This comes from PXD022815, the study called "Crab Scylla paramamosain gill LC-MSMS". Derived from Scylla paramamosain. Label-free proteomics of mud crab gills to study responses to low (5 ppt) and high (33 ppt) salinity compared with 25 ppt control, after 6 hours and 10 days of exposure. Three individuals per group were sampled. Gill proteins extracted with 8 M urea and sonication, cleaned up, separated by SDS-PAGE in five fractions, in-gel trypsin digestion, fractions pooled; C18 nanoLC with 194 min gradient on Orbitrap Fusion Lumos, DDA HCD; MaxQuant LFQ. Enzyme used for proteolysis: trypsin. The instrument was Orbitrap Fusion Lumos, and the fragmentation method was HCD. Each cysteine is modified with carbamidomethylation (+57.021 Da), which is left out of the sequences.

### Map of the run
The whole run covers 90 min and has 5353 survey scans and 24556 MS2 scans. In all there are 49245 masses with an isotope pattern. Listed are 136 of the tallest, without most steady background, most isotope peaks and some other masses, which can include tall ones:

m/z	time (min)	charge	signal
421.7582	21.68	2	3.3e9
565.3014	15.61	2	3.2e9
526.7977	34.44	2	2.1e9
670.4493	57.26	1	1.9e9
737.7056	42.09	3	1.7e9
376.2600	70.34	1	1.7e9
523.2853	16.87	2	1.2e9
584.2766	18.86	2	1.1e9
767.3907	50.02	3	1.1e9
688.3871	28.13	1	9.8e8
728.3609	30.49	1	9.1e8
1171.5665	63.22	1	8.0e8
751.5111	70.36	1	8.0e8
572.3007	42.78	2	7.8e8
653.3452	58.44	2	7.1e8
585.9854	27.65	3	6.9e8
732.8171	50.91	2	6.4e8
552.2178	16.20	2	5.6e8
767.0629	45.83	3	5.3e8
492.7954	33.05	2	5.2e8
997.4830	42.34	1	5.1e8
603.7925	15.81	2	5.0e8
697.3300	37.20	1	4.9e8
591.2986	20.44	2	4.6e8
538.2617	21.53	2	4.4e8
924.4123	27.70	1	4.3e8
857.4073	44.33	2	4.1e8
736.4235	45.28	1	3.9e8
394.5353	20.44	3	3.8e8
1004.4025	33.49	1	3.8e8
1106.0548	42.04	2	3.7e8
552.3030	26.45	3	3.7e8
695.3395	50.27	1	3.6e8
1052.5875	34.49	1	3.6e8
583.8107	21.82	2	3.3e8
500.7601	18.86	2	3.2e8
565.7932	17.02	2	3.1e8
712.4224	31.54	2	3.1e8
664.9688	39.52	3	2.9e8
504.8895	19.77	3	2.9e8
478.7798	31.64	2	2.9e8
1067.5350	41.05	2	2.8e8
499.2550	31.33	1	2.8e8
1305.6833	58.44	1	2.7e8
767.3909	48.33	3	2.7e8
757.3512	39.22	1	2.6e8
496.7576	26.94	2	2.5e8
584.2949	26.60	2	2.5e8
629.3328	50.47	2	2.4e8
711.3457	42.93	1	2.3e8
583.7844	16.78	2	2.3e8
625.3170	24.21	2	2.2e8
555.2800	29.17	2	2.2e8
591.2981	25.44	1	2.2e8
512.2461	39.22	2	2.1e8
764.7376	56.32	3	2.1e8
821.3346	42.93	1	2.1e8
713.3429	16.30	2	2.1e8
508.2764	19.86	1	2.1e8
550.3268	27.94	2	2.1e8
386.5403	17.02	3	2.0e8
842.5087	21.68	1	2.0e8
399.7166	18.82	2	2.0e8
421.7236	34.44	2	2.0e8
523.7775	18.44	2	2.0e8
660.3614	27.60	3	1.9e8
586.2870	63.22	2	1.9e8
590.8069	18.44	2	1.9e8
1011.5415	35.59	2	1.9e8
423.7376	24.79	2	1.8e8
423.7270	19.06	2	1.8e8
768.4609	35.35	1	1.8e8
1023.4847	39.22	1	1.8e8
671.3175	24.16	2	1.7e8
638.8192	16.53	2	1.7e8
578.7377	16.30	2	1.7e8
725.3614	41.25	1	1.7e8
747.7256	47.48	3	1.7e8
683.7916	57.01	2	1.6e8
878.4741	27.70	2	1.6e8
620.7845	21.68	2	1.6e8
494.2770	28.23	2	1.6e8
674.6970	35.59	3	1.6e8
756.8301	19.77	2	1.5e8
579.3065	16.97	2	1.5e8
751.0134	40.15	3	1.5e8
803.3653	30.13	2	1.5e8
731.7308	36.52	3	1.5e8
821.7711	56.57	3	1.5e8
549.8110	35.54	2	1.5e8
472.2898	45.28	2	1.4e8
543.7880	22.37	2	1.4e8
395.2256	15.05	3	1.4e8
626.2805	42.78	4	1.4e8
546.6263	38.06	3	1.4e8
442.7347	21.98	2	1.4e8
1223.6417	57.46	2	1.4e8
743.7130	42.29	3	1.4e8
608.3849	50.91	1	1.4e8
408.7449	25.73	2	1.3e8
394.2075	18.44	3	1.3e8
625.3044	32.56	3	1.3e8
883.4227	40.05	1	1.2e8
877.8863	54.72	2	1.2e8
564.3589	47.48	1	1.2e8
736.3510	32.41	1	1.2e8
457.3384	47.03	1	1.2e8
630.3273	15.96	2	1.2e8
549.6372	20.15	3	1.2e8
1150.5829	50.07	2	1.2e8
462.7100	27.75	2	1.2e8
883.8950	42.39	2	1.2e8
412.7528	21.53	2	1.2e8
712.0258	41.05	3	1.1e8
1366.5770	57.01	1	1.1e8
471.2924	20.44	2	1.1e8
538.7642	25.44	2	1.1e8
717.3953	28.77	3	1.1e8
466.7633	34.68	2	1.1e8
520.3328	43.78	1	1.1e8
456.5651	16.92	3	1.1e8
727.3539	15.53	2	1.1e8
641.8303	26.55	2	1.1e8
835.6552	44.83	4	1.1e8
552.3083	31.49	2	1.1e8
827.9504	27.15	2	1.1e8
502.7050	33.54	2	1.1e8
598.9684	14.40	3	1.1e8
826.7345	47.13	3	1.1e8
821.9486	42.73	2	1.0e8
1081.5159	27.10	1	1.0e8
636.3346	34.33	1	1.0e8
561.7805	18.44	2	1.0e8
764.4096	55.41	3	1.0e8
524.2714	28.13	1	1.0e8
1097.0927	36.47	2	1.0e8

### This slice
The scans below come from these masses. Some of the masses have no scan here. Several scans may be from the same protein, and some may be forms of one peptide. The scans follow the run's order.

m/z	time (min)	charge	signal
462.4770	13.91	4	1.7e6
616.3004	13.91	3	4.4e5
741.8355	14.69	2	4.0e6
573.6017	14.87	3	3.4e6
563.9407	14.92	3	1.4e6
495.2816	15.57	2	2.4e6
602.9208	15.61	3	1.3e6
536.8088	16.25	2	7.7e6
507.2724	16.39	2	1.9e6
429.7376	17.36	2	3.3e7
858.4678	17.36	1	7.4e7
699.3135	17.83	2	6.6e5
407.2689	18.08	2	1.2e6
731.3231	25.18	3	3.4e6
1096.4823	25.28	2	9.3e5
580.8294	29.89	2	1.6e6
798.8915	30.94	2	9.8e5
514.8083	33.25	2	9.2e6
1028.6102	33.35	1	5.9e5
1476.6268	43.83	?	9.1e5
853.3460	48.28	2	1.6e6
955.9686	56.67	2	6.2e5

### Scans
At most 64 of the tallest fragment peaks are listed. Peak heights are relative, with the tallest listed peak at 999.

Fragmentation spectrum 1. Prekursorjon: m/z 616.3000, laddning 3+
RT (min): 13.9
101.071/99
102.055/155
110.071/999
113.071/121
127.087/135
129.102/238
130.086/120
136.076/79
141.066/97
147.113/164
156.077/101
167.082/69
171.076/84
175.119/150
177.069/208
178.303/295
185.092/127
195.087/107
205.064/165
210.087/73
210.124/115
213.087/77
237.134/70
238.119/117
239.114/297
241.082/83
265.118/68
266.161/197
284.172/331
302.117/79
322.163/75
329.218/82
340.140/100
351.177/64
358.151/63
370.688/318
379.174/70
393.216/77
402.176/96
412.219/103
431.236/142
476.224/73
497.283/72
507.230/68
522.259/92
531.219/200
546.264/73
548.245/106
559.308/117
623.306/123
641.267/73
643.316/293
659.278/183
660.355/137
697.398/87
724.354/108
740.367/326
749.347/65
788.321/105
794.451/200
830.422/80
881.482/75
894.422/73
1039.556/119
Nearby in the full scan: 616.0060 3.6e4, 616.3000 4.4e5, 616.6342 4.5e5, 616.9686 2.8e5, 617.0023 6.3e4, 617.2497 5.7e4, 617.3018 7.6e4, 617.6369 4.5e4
Peak labels: 147.113: y1+ +K, 284.172: y2+ +H, 497.283: y4+ +NV, 697.398: y6+ +SL, 794.451: y7+ +P, 881.482: y8+ +S, 1039.556: y10+ +GT, 205.064: b2+ +M[Oxidation]G, 302.117: b3+ +P, 129.102: y1-H2O+, 130.086: y1-NH3+, 266.161: y2-H2O+, 141.066: b2-CH4SO+, 238.119: b3-CH4SO+, 177.069: a2+, 351.177: internal-NVH, 379.174: internal-PSGH, 412.219: internal-PSLN, 476.224: internal-PPSGH, 507.230: internal-PSGHQ, 101.071: Q immonium, 110.071: H immonium
Suggested sequence: M[Oxidation]GPPSGHQGTSPSLNVHK [firm, 99%]

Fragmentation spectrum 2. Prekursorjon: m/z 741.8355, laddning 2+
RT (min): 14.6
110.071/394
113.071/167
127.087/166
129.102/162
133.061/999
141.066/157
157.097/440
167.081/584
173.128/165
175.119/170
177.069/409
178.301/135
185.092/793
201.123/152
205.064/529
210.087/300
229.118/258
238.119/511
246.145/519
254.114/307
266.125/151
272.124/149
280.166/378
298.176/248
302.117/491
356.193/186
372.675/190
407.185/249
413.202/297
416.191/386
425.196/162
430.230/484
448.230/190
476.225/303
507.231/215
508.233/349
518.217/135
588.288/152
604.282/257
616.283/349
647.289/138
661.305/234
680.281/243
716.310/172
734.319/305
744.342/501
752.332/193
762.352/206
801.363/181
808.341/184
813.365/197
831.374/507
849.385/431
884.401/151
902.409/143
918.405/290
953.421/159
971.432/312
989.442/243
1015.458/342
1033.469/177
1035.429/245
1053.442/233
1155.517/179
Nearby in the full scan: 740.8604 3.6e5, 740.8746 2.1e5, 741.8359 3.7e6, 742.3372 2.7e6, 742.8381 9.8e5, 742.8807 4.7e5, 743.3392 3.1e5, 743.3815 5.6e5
Compared with scan 1, the neutral mass is about 364.22 Da lighter. The peaks in common include that scan's b2+ and b3+. Moved by the same mass: scan 1's y4+ to 133.061 (y1+ here), y7+ to 430.230 (y4+ here).
Peak labels: 133.061: y1+ +N, 246.145: y2+ +L, 430.230: y4+ +PS, 205.064: b2+ +M[Oxidation]G, 302.117: b3+ +P, 680.281: b7+, 808.341: b8+ +Q, 1053.442: b11+ +GTS, 229.118: y2-NH3+, 413.202: y4-NH3+, 141.066: b2-CH4SO+, 238.119: b3-CH4SO+, 616.283: b7-CH4SO+, 744.342: b8-CH4SO+, 801.363: b9-CH4SO+, 902.409: b10-CH4SO+, 989.442: b11-CH4SO+, 1035.429: b11-H2O+, 518.217: b11-H2O++, 177.069: a2+, 254.114: internal-SPS-H2O, 272.124: internal-SPS, 280.166: internal-PSL-H2O, 298.176: internal-PSL, 476.225: internal-PPSGH, 507.231: internal-PSGHQ, 604.282: internal-PPSGHQ, 110.071: H immonium
Suggested sequence: M[Oxidation]GPPSGHQGTSPSLN [firm, 99%]

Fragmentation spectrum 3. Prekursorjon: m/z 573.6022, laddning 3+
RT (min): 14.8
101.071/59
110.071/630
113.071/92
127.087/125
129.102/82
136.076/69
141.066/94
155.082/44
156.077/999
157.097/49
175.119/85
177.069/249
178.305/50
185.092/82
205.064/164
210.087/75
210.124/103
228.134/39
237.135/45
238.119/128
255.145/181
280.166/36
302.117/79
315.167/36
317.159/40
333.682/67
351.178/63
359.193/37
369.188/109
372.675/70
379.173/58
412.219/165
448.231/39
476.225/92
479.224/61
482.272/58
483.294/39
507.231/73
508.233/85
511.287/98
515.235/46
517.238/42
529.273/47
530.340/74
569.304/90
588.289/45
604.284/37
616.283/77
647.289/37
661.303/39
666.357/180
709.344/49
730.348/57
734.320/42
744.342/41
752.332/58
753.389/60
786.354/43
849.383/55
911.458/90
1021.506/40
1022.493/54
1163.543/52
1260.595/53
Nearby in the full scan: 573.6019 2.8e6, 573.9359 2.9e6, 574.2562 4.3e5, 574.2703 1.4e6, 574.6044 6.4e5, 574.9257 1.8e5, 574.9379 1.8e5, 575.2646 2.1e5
Relative to scan 1, this peptide measures about 128.09 Da lighter. Recurring here: that scan's b2+ and b3+. Moved by the same mass: scan 1's y2+ to 156.077 (y1+ here), y4+ to 369.188 (y3+ here), y6+ to 569.304 (y5+ here), y7+ to 666.357 (y6+ here), y8+ to 753.389 (y7+ here).
Peak labels: 156.077: y1+ +H, 255.145: y2+ +V, 369.188: y3+ +N, 482.272: y4+ +L, 569.304: y5+ +S, 666.357: y6+ +P, 333.682: y6++, 753.389: y7+ +S, 911.458: y9+ +GT, 709.344: y14++, 205.064: b2+ +M[Oxidation]G, 302.117: b3+ +P, 237.135: y2-H2O+, 351.178: y3-H2O+, 1021.506: y10-H2O+, 1022.493: y10-NH3+, 141.066: b2-CH4SO+, 238.119: b3-CH4SO+, 479.224: b6-CH4SO+, 616.283: b7-CH4SO+, 744.342: b8-CH4SO+, 177.069: a2+, 127.087: internal-GP-CO, 155.082: internal-GP, 157.097: internal-PS-CO, 185.092: internal-PS, 228.134: internal-LN, 315.167: internal-SLN, 379.173: internal-PSGH, 412.219: internal-PSLN, 476.225: internal-PPSGH, 507.231: internal-PSGHQ, 511.287: internal-PSLNV, 604.284: internal-PPSGHQ, 101.071: Q immonium, 110.071: H immonium
Suggested sequence: M[Oxidation]GPPSGHQGTSPSLNVH [firm, 99%]

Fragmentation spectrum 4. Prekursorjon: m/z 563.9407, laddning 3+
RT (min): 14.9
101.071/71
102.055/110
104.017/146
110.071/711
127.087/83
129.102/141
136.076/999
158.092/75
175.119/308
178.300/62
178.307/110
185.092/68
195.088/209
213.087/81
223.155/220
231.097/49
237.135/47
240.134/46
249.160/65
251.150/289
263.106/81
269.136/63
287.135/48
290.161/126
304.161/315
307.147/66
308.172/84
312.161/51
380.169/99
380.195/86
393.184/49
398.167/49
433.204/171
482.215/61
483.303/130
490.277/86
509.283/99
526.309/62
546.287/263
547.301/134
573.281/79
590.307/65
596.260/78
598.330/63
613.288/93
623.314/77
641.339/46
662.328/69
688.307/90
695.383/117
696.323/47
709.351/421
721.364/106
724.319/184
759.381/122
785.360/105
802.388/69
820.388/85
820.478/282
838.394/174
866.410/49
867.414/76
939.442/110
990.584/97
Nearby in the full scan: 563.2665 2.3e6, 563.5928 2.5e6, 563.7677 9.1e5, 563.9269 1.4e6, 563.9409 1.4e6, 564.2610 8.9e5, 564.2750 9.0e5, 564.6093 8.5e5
Peak labels: 175.119: y1+ +R, 304.161: y2+ +E, 433.204: y3+ +E, 546.287: y4+ +L, 709.351: y5+ +Y, 838.394: y6+ +E, 939.442: y7+ +T, 251.150: b2+ +HL, 623.314: b5+ +KED, 312.161: b5++, 158.092: y1-NH3+, 287.135: y2-NH3+, 820.388: y6-H2O+, 490.277: b4-H2O+, 223.155: a2+, 213.087: internal-TE-H2O, 231.097: internal-TE, 101.071: Q immonium, 102.055: E immonium, 110.071: H immonium, 136.076: Y immonium
Suggested sequence: HLKEDQTEYLEER [firm, 99%]

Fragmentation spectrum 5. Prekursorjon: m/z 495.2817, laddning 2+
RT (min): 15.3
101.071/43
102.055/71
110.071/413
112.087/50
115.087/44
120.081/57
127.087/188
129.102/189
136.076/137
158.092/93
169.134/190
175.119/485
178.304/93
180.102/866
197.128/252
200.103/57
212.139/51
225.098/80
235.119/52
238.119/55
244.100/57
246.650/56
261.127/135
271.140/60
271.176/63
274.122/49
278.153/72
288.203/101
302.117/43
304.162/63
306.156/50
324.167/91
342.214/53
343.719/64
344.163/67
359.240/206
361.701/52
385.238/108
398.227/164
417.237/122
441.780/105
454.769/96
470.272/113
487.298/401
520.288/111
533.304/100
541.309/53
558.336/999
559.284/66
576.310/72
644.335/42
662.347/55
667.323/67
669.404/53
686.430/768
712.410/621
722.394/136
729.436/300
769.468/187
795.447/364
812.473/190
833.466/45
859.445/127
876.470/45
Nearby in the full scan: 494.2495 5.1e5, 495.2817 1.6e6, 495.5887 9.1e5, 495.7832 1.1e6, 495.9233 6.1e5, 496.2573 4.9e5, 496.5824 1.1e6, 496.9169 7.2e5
Peak labels: 175.119: y1+ +R, 288.203: y2+ +L, 359.240: y3+ +A, 487.298: y4+ +Q, 558.336: y5+ +A, 729.436: y6+ +K[Carbamyl], 876.470: y7+ +M[Oxidation], 261.127: b2+ +IM[Oxidation], 158.092: y1-NH3+, 271.176: y2-NH3+, 342.214: y3-NH3+, 470.272: y4-NH3+, 541.309: y5-NH3+, 712.410: y6-NH3+, 812.473: y7-CH4SO+, 859.445: y7-NH3+, 197.128: b2-CH4SO+, 271.140: internal-AQA, 101.071: Q immonium, 112.087: R-NH3 immonium
Suggested sequence: IM[Oxidation]K[Carbamyl]AQALR [tentative, 60%]; alternatively [Carbamyl]-IM[Oxidation]KAQALR [speculative, 30%]

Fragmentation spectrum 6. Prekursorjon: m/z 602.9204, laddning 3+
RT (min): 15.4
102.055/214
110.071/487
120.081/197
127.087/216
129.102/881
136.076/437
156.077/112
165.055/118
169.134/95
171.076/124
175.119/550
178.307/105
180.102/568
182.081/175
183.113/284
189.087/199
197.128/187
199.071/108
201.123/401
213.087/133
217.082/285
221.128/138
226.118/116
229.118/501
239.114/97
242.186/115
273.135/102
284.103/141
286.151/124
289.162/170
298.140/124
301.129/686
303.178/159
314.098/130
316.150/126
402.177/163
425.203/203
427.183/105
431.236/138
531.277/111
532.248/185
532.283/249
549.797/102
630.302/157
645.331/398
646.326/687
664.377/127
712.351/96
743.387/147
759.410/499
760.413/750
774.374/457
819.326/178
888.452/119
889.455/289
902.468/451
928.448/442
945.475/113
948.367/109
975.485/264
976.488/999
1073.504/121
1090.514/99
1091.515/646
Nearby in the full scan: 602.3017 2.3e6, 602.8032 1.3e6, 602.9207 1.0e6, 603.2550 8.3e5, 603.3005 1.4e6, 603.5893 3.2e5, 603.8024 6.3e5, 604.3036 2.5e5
Peak labels: 182.081: y1+ +Y, 425.203: y3+ +KD, 712.351: y6+ +SSL, 301.129: b2+ +YH, 402.177: b3+ +T, 819.326: b8+, 948.367: b9+ +E, 273.135: a2+, 102.055: E immonium, 110.071: H immonium, 136.076: Y immonium
Suggested sequence: YHTSASGDEM[Oxidation]SSLKDY [good, 90%]

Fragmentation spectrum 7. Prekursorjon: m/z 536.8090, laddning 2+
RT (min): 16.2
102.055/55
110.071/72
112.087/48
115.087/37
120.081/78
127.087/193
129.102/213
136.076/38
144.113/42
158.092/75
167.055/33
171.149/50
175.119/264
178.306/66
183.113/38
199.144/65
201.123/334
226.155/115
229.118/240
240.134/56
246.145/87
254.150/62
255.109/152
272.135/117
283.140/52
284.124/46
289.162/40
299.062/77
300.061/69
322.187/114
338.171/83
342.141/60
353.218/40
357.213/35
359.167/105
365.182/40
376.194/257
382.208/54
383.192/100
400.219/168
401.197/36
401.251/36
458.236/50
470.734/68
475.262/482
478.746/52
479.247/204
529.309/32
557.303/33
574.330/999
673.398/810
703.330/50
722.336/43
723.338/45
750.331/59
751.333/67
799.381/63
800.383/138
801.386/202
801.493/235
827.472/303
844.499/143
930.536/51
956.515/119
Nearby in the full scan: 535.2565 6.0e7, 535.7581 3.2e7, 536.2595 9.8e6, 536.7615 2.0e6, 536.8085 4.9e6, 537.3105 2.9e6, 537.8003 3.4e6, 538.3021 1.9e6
Peak labels: 175.119: y1+ +R, 289.162: y2+ +N, 376.194: y3+ +S, 475.262: y4+ +V, 574.330: y5+ +V, 673.398: y6+ +V, 844.499: y7+ +K[Carbamyl], 229.118: b2+ +VE, 400.219: b3+ +K[Carbamyl], 158.092: y1-NH3+, 272.135: y2-NH3+, 359.167: y3-NH3+, 458.236: y4-NH3+, 557.303: y5-NH3+, 827.472: y7-NH3+, 956.515: y8-NH3+, 382.208: b3-H2O+, 383.192: b3-NH3+, 201.123: a2+, 171.149: internal-VV-CO, 199.144: internal-VV, 102.055: E immonium, 112.087: R-NH3 immonium
Suggested sequence: VEK[Carbamyl]VVVSNR [good, 85%]

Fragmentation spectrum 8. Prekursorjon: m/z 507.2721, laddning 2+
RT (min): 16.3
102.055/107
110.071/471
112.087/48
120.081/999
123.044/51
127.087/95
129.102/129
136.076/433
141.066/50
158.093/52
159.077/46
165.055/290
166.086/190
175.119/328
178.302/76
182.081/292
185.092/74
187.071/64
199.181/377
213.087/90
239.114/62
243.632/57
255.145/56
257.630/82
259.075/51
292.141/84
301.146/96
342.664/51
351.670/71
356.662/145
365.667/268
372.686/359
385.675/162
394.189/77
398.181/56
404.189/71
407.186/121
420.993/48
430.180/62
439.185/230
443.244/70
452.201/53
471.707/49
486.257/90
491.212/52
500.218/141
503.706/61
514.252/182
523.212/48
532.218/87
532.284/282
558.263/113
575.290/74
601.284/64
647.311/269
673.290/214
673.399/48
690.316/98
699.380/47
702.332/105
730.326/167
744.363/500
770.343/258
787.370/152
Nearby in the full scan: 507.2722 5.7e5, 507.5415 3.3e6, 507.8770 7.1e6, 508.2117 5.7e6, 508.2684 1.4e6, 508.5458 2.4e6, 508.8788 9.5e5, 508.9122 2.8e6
Peak labels: 175.119: y1+ +R, 404.189: y3+ +ND, 575.290: y4+ +K[Carbamyl], 690.316: y5+ +D, 787.370: y6+ +P, 394.189: y6++, 158.093: y1-NH3+, 558.263: y4-NH3+, 673.290: y5-NH3+, 770.343: y6-NH3+, 385.675: y6-NH3++, 199.181: a2+, 112.087: R-NH3 immonium
Suggested sequence: LIPDK[Carbamyl]NDR [good, 85%]

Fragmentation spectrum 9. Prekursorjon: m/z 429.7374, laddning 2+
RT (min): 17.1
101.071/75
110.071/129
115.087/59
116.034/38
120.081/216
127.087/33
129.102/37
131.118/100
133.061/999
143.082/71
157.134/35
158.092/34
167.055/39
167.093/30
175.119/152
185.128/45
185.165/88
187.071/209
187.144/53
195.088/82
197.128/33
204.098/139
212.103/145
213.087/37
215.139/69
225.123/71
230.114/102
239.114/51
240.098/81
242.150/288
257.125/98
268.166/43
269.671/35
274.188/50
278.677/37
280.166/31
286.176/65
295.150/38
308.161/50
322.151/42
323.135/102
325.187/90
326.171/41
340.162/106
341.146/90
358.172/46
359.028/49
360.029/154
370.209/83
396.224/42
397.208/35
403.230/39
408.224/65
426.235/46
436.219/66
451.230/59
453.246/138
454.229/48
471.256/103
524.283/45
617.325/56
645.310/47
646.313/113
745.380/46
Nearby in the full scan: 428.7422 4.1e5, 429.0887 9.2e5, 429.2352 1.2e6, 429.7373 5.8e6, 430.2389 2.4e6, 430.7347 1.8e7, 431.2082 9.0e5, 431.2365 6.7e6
Peak labels: 175.119: y1+ +R, 274.188: y2+ +V, 403.230: y3+ +E, 617.325: y5+ +VD, 745.380: y6+ +Q, 242.150: b2+ +LQ, 158.092: y1-NH3+, 225.123: b2-NH3+, 101.071: Q immonium
Suggested sequence: LQVDEVR [good, 90%]

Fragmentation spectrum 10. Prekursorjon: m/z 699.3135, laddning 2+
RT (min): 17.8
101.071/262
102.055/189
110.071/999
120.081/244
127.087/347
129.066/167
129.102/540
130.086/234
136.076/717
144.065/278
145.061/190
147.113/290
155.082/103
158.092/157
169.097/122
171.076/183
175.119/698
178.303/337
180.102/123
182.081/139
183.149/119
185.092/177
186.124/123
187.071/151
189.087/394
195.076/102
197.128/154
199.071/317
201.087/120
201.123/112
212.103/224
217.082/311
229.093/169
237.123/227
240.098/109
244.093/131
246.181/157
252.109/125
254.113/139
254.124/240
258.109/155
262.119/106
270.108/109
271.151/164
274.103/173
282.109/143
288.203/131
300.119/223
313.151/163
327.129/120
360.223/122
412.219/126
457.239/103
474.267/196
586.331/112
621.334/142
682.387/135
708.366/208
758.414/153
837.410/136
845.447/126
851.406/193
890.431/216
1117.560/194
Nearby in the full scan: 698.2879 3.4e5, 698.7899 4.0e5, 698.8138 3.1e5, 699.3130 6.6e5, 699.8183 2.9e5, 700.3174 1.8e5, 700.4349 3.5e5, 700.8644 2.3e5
Peak labels: 147.113: y1+ +K, 246.181: y2+ +V, 360.223: y3+ +N, 474.267: y4+ +N, 621.334: y5+ +F, 708.366: y6+ +S, 837.410: y7+ +E, 217.082: b2+ +DT, 129.102: y1-H2O+, 130.086: y1-NH3+, 457.239: y4-NH3+, 199.071: b2-H2O+, 300.119: b3-H2O+, 189.087: a2+, 101.071: Q immonium, 102.055: E immonium, 120.081: F immonium
Suggested sequence: DTTDQESFNNVK [firm, 99%]

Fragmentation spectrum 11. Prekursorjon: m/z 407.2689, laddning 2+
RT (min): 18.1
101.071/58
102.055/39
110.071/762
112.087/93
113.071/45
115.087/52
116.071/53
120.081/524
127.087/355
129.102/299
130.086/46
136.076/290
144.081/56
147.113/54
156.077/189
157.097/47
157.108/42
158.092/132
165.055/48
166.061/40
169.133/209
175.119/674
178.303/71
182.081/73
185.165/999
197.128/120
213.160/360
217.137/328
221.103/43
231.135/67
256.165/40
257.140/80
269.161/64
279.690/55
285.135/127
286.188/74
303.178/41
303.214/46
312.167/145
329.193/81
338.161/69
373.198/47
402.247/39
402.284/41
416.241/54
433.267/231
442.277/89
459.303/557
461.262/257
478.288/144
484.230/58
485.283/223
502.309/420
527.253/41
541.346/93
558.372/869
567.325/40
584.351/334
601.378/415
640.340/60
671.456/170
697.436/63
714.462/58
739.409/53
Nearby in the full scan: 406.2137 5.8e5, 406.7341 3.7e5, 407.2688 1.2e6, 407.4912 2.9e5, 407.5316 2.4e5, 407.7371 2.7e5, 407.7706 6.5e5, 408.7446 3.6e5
Peak labels: nothing assigned
Suggested sequence: unidentified

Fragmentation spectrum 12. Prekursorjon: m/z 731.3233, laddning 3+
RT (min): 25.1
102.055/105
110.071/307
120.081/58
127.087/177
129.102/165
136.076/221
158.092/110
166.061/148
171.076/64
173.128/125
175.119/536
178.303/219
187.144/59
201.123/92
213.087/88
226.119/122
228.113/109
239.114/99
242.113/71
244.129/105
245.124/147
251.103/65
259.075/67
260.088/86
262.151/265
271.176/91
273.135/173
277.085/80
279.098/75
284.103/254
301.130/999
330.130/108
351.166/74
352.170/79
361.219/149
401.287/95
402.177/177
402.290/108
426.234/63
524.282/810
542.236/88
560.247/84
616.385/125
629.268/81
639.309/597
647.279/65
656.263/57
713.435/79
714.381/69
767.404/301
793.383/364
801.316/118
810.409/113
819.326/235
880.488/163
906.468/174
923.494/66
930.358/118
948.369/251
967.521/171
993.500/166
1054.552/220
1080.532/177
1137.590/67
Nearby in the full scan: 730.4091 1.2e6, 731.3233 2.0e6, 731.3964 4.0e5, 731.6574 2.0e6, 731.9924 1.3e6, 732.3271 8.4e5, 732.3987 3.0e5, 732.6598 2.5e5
Relative to scan 6, the neutral mass is about 385.21 Da heavier. The peaks in common include scan 6's b2+, b3+, b8+ and b9+. Moved by the same mass: scan 6's y3+ to 810.409 (y6+ here).
Peak labels: 175.119: y1+ +R, 262.151: y2+ +S, 361.219: y3+ +V, 524.282: y4+ +Y, 639.309: y5+ +D, 810.409: y6+ +K[Carbamyl], 923.494: y7+ +L, 301.130: b2+ +YH, 402.177: b3+ +T, 560.247: b5+ +SA, 647.279: b6+ +S, 819.326: b8+ +GD, 948.369: b9+ +E, 158.092: y1-NH3+, 245.124: y2-NH3+, 793.383: y6-NH3+, 906.468: y7-NH3+, 993.500: y8-NH3+, 1080.532: y9-NH3+, 542.236: b5-H2O+, 629.268: b6-H2O+, 801.316: b8-H2O+, 930.358: b9-H2O+, 273.135: a2+, 173.128: internal-SL-CO, 201.123: internal-SL, 239.114: internal-HT, 251.103: internal-DY-CO, 259.075: internal-EM[Oxidation]-H2O, 260.088: internal-SGD, 277.085: internal-EM[Oxidation], 279.098: internal-DY, 102.055: E immonium, 110.071: H immonium, 136.076: Y immonium
Suggested sequence: YHTSASGDEM[Oxidation]SSLK[Carbamyl]DYVSR [good, 90%]

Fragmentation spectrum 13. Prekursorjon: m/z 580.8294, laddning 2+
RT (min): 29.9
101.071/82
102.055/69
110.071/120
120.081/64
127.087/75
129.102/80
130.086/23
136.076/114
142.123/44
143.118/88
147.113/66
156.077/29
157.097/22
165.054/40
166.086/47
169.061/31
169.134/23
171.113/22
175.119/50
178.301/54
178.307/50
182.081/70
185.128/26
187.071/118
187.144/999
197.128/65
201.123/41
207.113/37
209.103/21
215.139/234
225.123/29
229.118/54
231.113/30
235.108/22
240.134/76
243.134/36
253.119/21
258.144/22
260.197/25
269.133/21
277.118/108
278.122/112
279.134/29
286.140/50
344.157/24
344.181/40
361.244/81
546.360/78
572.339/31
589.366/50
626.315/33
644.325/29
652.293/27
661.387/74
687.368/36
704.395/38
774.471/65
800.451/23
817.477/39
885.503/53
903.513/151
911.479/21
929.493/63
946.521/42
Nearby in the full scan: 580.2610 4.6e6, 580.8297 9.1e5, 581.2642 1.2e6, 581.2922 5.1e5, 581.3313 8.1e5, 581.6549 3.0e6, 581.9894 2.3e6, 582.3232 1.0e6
Peak labels: 147.113: y1+ +K, 260.197: y2+ +I, 361.244: y3+ +T, 589.366: y5+ +GK[Carbamyl], 704.395: y6+ +D, 817.477: y7+ +L, 946.521: y8+ +E, 215.139: b2+ +TI, 344.181: b3+ +E, 129.102: y1-H2O+, 130.086: y1-NH3+, 572.339: y5-NH3+, 687.368: y6-NH3+, 800.451: y7-NH3+, 929.493: y8-NH3+, 197.128: b2-H2O+, 187.144: a2+, 201.123: internal-LD-CO, 225.123: internal-IE-H2O, 229.118: internal-LD, 243.134: internal-IE, 286.140: internal-LDG, 344.157: internal-DGK[Carbamyl], 102.055: E immonium
Suggested sequence: TIELDGK[Carbamyl]TIK [good, 90%]

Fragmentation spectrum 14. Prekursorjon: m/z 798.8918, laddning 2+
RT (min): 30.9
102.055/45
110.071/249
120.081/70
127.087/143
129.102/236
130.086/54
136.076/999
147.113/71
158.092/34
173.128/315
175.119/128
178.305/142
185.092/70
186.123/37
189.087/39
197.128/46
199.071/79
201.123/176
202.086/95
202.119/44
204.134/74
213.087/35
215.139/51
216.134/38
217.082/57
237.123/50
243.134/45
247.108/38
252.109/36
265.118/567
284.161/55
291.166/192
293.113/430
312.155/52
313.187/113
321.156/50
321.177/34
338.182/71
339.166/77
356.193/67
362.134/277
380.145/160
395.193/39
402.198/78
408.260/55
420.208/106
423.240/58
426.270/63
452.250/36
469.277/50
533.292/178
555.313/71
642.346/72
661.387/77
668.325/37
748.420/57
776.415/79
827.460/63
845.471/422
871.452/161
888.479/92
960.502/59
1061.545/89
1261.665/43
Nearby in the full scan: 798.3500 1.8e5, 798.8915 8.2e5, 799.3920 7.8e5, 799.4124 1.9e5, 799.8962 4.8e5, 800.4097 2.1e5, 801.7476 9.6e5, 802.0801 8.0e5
Peak labels: nothing assigned
Suggested sequence: unassigned

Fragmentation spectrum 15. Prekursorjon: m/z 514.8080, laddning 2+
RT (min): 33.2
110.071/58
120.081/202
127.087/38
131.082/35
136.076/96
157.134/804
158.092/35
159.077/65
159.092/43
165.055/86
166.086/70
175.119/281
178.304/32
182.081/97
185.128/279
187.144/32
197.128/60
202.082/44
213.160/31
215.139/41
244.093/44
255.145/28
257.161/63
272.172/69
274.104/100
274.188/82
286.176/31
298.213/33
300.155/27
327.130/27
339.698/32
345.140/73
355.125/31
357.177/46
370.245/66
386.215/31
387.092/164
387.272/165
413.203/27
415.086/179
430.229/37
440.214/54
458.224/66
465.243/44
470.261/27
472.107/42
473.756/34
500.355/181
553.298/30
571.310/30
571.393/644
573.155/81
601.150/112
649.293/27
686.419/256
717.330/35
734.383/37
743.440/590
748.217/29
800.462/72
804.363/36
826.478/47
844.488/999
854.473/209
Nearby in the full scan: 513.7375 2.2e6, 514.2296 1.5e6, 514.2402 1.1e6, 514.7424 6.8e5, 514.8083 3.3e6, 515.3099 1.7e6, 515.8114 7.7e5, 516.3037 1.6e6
Peak labels: 175.119: y1+ +R, 274.188: y2+ +V, 387.272: y3+ +L, 500.355: y4+ +L, 571.393: y5+ +A, 686.419: y6+ +D, 743.440: y7+ +G, 844.488: y8+ +T, 185.128: b2+ +AL, 286.176: b3+ +T, 458.224: b5+ +GD, 158.092: y1-NH3+, 257.161: y2-NH3+, 370.245: y3-NH3+, 826.478: y8-H2O+, 440.214: b5-H2O+, 157.134: a2+, 430.229: a5+, 131.082: internal-TG-CO, 159.077: internal-TG, 187.144: internal-LT-CO, 197.128: internal-LT-H2O, 213.160: internal-LV, 215.139: internal-LT, 244.093: internal-GDA, 274.104: internal-TGD, 298.213: internal-ALL, 300.155: internal-DAL, 345.140: internal-TGDA, 357.177: internal-GDAL
Suggested sequence: ALTGDALLVR [firm, 99%]

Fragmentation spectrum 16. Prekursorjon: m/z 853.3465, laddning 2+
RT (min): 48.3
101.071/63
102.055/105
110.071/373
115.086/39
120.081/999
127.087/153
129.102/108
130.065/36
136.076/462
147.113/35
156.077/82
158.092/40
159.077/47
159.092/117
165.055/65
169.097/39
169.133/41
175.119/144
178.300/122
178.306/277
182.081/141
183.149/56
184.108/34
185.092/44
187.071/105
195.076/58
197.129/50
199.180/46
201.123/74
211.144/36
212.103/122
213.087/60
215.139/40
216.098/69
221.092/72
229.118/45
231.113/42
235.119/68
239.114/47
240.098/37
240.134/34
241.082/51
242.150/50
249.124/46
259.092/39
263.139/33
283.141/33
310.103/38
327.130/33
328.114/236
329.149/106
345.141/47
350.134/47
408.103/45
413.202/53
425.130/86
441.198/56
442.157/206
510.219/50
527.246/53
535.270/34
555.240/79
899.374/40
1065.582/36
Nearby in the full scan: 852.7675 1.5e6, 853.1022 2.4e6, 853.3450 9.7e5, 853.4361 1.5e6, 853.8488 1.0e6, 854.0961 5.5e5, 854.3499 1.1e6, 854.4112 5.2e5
Peak labels: 182.081: y1+ +Y, 329.149: y2+ +F, 212.103: b2+ +NP, 327.130: b3+ +D, 442.157: b4+ +D, 555.240: b5+ +I, 899.374: b8+ +SQE, 195.076: b2-NH3+, 310.103: b3-NH3+, 425.130: b4-NH3+, 184.108: a2+, 527.246: a5+, 328.114: internal-PDD, 345.141: internal-SQE, 350.134: internal-EYG, 441.198: internal-PDDI, 101.071: Q immonium, 102.055: E immonium, 120.081: F immonium, 136.076: Y immonium
Suggested sequence: NPDDISQEEYGEFY [firm, 99%]

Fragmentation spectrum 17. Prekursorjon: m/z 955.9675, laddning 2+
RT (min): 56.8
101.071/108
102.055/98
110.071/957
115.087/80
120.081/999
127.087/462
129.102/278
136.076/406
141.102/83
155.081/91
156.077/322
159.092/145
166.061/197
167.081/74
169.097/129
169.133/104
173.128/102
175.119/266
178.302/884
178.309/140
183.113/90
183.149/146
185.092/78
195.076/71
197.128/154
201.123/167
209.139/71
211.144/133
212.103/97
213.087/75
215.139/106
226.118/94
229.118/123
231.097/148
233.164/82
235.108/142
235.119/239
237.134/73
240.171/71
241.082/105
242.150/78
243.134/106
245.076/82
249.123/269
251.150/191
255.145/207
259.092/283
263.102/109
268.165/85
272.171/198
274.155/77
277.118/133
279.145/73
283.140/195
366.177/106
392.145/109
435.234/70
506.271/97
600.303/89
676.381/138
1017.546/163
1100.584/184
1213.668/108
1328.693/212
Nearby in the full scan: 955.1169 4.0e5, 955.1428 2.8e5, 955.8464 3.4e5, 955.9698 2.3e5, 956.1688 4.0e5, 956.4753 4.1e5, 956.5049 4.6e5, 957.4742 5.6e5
Peak labels: 175.119: y1+ +R, 272.171: y2+ +P, 435.234: y3+ +Y, 506.271: y4+ +A, 676.381: y6+ +GL, 1017.546: y9+ +NNL, 259.092: b2+ +EE, 255.145: y2-NH3+, 1100.584: y10-CH4SO+, 1213.668: y11-CH4SO+, 1328.693: y12-CH4SO+, 241.082: b2-H2O+, 102.055: a1+, 231.097: a2+, 242.150: internal-GLA, 120.081: F immonium, 136.076: Y immonium
Suggested sequence: EEFIDLM[Oxidation]NNLGLAYPR [good, 90%]

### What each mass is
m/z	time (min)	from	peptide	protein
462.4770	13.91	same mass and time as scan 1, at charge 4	M[Oxidation]GPPSGHQGTSPSLNVHK	Ras-related protein Rab-1A (A0AAW0TTV4)
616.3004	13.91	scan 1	M[Oxidation]GPPSGHQGTSPSLNVHK	Ras-related protein Rab-1A (A0AAW0TTV4)
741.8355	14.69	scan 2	M[Oxidation]GPPSGHQGTSPSLN	Ras-related protein Rab-1A (A0AAW0TTV4)
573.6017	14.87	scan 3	M[Oxidation]GPPSGHQGTSPSLNVH	Ras-related protein Rab-1A (A0AAW0TTV4)
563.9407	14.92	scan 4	HLKEDQTEYLEER	HSP90
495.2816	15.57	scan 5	IM[Oxidation]K[Carbamyl]AQALR (site uncertain)	HSP90
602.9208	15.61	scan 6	YHTSASGDEM[Oxidation]SSLKDY	HSP90
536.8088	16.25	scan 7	VEK[Carbamyl]VVVSNR	HSP90
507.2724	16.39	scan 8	LIPDK[Carbamyl]NDR	HSP90
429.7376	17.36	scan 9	LQVDEVR	Xaa-Pro dipeptidase (A0AAW0TG08)
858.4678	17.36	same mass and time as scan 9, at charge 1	LQVDEVR	Xaa-Pro dipeptidase (A0AAW0TG08)
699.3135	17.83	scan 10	DTTDQESFNNVK	Ras-related protein Rab-1A (A0AAW0TTV4)
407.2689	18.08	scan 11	unknown	-
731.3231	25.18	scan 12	YHTSASGDEM[Oxidation]SSLK[Carbamyl]DYVSR	HSP90
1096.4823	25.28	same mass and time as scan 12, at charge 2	YHTSASGDEM[Oxidation]SSLK[Carbamyl]DYVSR	HSP90
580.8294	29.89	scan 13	TIELDGK[Carbamyl]TIK	Ras-related protein Rab-1A (A0AAW0TTV4)
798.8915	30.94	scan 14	unknown	-
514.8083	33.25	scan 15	ALTGDALLVR	Persulfide dioxygenase ETHE1, mitochondrial (A0AAW0UA82)
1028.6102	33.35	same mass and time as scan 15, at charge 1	ALTGDALLVR	Persulfide dioxygenase ETHE1, mitochondrial (A0AAW0UA82)
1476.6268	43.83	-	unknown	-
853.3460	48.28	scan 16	NPDDISQEEYGEFY	HSP90
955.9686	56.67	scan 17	EEFIDLM[Oxidation]NNLGLAYPR	Persulfide dioxygenase ETHE1, mitochondrial (A0AAW0UA82)

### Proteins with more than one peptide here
- Scans 1, 2, 3, 10 and 13: 5 peptides of Ras-related protein Rab-1A (O3P69_010286, A0AAW0TTV4). These scans cover residues 52-61, 92-103 and 176-193 of its 206 residues.
- Scans 4, 5, 6, 7, 8, 12 and 16: 7 peptides of Heat shock protein 83 (HSP90, H8Y0Y8). These scans cover residues 73-80, 182-194, 290-303, 455-473, 573-581 and 603-610 of its 721 residues.
- Scans 15 and 17: 2 peptides of Persulfide dioxygenase ETHE1, mitochondrial (O3P69_005751, A0AAW0UA82). These scans cover residues 197-206 and 267-282 of its 300 residues.